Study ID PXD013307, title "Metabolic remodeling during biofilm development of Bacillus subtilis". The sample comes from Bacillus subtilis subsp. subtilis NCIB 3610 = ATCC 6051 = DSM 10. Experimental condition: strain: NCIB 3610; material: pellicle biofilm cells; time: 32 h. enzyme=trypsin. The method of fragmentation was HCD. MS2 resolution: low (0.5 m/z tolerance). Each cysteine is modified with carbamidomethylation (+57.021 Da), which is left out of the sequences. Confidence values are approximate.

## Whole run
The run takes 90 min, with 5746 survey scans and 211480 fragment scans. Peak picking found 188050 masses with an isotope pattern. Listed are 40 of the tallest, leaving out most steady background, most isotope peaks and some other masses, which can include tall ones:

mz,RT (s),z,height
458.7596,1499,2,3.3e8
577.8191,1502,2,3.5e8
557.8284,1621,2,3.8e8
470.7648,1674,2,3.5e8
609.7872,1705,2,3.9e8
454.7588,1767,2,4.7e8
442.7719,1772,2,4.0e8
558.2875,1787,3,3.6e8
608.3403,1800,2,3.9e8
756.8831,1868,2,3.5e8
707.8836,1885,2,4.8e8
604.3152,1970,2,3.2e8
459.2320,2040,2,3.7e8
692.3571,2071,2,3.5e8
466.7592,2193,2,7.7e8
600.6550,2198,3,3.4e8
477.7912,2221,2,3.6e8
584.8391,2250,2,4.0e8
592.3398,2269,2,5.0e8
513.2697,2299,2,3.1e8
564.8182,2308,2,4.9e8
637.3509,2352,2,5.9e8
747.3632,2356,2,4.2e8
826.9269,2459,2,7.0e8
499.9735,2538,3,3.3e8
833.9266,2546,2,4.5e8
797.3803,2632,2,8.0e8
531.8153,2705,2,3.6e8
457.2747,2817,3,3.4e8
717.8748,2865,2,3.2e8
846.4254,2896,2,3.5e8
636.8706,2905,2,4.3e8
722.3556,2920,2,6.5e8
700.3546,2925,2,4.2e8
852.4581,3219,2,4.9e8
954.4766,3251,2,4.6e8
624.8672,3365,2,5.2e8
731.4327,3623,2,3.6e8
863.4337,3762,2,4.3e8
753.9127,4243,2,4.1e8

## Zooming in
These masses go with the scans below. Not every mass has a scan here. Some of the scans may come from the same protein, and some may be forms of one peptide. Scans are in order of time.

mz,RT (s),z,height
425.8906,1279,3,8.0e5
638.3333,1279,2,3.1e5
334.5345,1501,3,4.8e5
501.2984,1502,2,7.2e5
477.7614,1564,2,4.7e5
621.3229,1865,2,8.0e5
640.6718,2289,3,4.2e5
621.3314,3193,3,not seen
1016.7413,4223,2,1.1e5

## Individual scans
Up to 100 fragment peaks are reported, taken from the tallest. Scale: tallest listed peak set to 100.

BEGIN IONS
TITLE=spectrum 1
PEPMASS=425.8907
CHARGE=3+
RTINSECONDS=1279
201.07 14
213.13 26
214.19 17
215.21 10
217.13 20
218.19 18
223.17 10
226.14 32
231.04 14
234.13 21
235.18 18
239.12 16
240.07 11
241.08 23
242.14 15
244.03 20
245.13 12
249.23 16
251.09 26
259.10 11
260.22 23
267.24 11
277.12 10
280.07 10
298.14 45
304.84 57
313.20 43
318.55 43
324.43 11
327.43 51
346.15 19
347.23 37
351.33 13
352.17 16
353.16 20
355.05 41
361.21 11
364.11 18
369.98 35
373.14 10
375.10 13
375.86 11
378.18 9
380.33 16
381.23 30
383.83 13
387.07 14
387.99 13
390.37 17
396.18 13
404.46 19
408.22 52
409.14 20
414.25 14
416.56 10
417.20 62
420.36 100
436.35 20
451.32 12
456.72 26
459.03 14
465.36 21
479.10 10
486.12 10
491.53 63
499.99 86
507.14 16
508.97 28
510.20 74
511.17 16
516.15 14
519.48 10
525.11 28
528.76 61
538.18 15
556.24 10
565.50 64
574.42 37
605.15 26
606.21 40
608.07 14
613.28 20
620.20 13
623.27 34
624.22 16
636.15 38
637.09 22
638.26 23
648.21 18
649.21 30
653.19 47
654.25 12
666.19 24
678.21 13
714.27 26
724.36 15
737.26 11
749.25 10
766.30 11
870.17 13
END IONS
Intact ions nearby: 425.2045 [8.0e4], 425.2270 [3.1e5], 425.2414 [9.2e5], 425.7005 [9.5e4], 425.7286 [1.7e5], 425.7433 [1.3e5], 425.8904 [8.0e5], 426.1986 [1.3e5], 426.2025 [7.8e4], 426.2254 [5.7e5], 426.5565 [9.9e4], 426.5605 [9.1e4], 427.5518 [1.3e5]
Best hit: KEEEHLYSIK (almost certain, 99%)
Protein: Uncharacterized protein YmaE (ymaE, O31787)
Peak identities: 510.20 y4, 565.50 b9^2, 327.43 b5^2, 653.19 b5, 347.23 y3, 574.42 y9^2, 623.27 y5, 260.22 y2, 465.36 b7^2, 511.17 y4 13C, 624.22 y5 13C, 516.15 b4, 387.07 b3, 383.83 b6^2, 654.25 b5 13C, 766.30 b6

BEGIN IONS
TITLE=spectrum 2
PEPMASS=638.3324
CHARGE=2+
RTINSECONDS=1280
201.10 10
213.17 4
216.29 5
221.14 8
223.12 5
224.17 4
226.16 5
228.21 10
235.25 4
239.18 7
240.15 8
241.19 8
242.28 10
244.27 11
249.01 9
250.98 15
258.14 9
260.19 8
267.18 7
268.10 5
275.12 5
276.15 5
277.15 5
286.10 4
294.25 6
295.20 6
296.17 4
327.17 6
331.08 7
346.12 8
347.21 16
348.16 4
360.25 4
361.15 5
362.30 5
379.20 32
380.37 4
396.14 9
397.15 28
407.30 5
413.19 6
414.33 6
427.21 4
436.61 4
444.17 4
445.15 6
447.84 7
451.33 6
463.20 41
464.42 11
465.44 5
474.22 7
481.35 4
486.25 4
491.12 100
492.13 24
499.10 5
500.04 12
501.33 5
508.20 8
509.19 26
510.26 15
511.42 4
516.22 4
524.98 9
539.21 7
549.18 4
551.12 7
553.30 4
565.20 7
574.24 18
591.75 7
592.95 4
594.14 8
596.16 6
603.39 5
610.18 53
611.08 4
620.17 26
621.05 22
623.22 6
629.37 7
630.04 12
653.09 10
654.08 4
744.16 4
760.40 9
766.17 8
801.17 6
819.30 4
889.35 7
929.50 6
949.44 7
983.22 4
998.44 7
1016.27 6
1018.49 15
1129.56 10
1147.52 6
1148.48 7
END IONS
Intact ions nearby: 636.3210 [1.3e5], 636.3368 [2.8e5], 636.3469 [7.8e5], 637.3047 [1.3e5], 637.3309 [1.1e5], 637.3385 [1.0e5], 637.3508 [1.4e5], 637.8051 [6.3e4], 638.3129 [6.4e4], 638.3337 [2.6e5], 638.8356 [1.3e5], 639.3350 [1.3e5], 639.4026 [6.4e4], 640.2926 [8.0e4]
The same neutral mass as scan 1, in a different charge state and at about the same time. Shared peaks include scan 1's b4, y2, y3, y4 and y9^2.
Best hit: KEEEHLYSIK (almost certain, 99%)
Protein: Uncharacterized protein YmaE (ymaE, O31787)
Peak identities: 574.24 y9^2, 347.21 y3, 1018.49 y8, 510.26 y4, 1129.56 b9, 258.14 b2, 760.40 y6, 260.19 y2, 241.19 b2-NH3, 240.15 b2-H2O, 998.44 b8-H2O, 1147.52 y9, 929.50 b7, 499.10 b4-NH3, 511.42 y4 13C, 516.22 b4

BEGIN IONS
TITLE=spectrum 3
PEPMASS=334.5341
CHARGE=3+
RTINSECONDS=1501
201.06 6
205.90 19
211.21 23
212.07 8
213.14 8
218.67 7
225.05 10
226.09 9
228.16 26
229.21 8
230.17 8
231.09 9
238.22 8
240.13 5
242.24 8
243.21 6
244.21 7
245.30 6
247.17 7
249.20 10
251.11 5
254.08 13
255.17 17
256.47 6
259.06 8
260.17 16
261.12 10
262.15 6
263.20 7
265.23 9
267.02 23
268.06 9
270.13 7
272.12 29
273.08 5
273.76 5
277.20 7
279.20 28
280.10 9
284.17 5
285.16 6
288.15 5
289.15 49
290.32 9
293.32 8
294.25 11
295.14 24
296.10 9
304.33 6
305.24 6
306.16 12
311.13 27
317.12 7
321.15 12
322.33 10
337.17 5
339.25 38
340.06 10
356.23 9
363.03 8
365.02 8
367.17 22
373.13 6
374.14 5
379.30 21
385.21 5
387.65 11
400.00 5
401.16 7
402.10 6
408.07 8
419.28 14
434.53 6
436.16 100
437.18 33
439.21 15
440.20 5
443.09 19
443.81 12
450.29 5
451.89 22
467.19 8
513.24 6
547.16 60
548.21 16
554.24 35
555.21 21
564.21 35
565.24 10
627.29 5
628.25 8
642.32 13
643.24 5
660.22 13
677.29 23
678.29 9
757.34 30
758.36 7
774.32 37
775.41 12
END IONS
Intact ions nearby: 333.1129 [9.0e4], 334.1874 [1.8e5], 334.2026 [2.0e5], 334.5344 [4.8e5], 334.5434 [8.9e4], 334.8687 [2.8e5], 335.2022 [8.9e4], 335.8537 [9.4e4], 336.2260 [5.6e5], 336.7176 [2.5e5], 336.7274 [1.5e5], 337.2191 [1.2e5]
Best hit: VKPLQFNR (almost certain, 98%)
Protein: Uncharacterized protein YmaE (ymaE, O31787)
Peak identities: 436.16 y3, 289.15 y2, 339.25 y5^2, 774.32 y6, 564.21 y4, 437.18 y3 13C, 228.16 b2, 677.29 y5, 451.89 y7^2, 775.41 y6 13C, 387.65 y6^2, 565.24 y4 13C, 678.29 y5 13C

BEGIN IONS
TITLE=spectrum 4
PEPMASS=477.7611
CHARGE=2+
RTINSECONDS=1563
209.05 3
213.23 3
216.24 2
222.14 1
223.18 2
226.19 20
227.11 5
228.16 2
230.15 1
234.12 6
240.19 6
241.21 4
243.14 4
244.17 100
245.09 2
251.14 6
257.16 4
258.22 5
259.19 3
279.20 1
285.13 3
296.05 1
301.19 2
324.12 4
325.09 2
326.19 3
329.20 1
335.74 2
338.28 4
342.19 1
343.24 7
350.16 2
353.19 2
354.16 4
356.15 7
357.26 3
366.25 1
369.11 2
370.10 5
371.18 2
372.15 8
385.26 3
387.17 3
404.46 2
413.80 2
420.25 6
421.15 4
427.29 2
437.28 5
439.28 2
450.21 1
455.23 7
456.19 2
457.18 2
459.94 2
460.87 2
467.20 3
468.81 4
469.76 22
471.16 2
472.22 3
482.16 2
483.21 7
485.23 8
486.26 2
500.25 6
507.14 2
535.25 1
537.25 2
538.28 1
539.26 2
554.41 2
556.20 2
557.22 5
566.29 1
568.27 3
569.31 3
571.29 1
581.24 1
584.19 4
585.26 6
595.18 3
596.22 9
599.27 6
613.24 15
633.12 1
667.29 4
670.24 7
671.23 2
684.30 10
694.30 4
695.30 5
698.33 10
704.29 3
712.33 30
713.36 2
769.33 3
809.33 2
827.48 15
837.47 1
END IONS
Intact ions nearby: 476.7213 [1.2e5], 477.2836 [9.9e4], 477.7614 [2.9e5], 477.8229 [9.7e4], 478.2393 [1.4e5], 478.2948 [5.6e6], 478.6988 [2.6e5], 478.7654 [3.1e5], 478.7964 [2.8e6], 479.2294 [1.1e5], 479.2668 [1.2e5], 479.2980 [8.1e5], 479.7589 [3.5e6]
Best hit: GGAVLHWSK (highly likely, 85%)
Protein: Uncharacterized protein YmaE (ymaE, O31787)
Peak identities: 234.12 y2, 420.25 y3, 557.22 y4, 285.13 b4, 769.33 y6, 539.26 y4-H2O

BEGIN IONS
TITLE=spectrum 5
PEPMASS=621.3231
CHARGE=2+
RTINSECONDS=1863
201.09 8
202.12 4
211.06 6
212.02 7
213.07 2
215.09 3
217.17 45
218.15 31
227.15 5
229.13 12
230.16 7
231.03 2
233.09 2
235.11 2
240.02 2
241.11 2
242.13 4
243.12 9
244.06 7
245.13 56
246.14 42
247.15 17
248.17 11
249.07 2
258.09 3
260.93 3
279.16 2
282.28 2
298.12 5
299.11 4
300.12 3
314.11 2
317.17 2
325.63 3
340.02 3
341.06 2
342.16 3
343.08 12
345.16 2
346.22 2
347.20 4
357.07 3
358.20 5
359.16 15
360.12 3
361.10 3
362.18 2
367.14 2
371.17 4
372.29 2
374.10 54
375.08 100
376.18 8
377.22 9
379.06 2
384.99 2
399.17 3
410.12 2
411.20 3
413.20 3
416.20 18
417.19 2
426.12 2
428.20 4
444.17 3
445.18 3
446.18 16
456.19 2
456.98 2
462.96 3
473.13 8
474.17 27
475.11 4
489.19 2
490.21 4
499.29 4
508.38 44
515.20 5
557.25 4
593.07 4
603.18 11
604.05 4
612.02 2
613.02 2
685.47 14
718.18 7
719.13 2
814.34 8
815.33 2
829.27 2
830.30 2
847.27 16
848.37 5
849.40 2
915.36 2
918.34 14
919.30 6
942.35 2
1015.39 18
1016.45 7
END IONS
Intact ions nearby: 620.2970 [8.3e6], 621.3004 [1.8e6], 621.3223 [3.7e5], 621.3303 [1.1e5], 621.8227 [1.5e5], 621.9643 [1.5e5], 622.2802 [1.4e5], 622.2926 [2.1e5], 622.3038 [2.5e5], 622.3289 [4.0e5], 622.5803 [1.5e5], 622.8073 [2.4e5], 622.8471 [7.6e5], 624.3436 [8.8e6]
Best hit: LIPAEDEDIAR (almost certain, 99%)
Protein: Dihydrolipoyl dehydrogenase (acoL, O34324)
Peak identities: 508.38 y9^2, 474.17 y4, 1015.39 y9, 847.27 y7, 359.16 y3, 918.34 y8, 229.13 y2-NH3, 603.18 y5, 377.22 b4-H2O, 718.18 y6, 1016.45 y9 13C, 919.30 y8 13C, 848.37 y7 13C, 227.15 b2, 604.05 y5 13C, 475.11 y4 13C, 342.16 y3-NH3, 360.12 y3 13C, 830.30 y7-NH3, 719.13 y6 13C

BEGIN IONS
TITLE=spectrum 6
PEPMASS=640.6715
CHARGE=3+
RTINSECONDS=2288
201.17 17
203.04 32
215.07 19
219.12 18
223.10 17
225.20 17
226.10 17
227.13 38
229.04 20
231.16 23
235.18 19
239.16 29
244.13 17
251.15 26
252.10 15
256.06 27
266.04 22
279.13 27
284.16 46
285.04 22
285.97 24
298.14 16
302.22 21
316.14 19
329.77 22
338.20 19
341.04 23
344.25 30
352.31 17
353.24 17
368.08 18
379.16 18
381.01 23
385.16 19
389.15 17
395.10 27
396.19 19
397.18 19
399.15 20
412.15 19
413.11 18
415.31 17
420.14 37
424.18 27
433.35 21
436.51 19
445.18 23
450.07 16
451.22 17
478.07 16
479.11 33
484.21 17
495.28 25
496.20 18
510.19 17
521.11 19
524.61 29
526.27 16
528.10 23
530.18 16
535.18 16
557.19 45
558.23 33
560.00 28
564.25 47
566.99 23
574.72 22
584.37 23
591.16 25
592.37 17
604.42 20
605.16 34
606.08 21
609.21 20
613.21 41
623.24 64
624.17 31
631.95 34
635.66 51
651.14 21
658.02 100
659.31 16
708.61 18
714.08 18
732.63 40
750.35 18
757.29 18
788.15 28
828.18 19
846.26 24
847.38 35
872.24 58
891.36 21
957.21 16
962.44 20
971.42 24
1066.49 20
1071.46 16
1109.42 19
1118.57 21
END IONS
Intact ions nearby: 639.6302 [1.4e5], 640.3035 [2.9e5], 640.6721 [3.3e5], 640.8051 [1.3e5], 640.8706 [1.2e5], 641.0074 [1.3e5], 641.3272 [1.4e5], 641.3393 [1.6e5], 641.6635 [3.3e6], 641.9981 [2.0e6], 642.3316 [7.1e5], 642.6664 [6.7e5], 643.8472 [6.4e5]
Best hit: TEPEFAIGQTAHLIQHK (highly likely, 90%)
Protein: Uncharacterized protein YmaE (ymaE, O31787)
Peak identities: 623.24 y11^2, 564.25 y15^3 or b11-H2O^2, 284.16 y2, 732.63 y13^2, 203.04 a2, 231.16 b2, 566.99 y10^2, 412.15 y3

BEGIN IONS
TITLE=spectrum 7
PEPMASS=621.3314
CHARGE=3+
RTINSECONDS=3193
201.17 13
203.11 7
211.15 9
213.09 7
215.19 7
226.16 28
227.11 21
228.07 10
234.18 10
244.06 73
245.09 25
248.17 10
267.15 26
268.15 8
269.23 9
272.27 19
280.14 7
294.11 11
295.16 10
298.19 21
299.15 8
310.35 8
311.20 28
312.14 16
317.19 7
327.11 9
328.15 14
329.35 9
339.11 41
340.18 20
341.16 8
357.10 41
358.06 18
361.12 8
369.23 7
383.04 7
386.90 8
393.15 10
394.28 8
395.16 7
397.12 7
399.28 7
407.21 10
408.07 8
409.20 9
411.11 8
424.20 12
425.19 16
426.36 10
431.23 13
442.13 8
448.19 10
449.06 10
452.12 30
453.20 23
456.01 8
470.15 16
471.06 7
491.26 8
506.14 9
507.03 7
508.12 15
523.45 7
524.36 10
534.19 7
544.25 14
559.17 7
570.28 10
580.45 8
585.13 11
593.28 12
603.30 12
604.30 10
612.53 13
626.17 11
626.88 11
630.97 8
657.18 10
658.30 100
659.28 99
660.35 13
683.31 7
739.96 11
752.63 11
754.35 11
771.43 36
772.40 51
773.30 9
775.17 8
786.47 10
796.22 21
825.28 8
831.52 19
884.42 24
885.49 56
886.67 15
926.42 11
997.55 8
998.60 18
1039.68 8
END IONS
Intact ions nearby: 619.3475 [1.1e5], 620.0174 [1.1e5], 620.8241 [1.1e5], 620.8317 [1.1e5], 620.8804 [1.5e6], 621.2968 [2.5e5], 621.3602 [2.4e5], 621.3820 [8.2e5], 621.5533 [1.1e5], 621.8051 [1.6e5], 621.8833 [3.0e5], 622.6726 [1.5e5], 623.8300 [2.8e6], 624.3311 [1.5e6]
Best hit: NM[Oxidation]KPGLDLYRLGGHFK (more likely than not, 65%)
Protein: Uncharacterized protein YmaE (ymaE, O31787), if the peptide is right
Peak identities: 658.30 y6, 244.06 b4^2 or b2-H2O, 885.49 b8, 772.40 b7, 886.67 b8 13C, 544.25 b5, 431.23 y3, 603.30 y10^2 or b10^2, 754.35 b7-H2O, 294.11 y2, 234.18 a2, 773.30 b7 13C, 386.90 b7^2

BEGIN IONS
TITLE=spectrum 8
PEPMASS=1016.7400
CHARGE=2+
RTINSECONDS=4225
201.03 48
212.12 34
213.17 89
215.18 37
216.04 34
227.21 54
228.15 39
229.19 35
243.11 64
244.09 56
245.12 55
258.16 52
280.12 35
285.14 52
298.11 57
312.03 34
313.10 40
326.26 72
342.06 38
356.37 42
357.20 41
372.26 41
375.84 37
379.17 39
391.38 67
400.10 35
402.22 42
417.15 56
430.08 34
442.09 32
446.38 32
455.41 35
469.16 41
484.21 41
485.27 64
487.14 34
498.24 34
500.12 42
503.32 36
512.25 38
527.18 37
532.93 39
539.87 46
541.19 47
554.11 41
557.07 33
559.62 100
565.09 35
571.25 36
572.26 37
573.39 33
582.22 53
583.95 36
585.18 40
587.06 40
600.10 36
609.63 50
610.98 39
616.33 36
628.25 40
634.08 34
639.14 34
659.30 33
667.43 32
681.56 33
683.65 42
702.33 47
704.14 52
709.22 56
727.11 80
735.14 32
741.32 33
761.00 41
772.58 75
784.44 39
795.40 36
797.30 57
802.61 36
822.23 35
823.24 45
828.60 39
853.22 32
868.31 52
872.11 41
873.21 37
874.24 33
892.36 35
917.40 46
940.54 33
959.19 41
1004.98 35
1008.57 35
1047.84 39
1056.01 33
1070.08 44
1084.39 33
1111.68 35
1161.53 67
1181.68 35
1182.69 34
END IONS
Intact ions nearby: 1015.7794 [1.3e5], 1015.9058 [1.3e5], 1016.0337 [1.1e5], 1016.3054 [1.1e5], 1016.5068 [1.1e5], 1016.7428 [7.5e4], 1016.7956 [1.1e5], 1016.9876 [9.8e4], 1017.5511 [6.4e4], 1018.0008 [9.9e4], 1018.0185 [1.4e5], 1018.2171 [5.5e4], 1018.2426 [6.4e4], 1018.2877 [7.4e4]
Best hit: no reliable match

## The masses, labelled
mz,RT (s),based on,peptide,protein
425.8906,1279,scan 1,KEEEHLYSIK,ymaE
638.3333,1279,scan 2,KEEEHLYSIK,ymaE
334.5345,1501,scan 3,VKPLQFNR,ymaE
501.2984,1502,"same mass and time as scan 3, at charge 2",VKPLQFNR,ymaE
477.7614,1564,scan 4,GGAVLHWSK,ymaE
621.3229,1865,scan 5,LIPAEDEDIAR,acoL
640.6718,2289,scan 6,TEPEFAIGQTAHLIQHK,ymaE
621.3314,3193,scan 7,NM[Oxidation]KPGLDLYRLGGHFK (uncertain),"ymaE, if the peptide is right"
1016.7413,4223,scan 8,unknown,-

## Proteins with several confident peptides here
- Scans 1, 2, 3, 4 and 6: 4 peptides of Uncharacterized protein YmaE (ymaE, O31787). These scans cover residues 58-84, 177-185 and 232-239 of its 274 residues. Scan 7 may belong here too.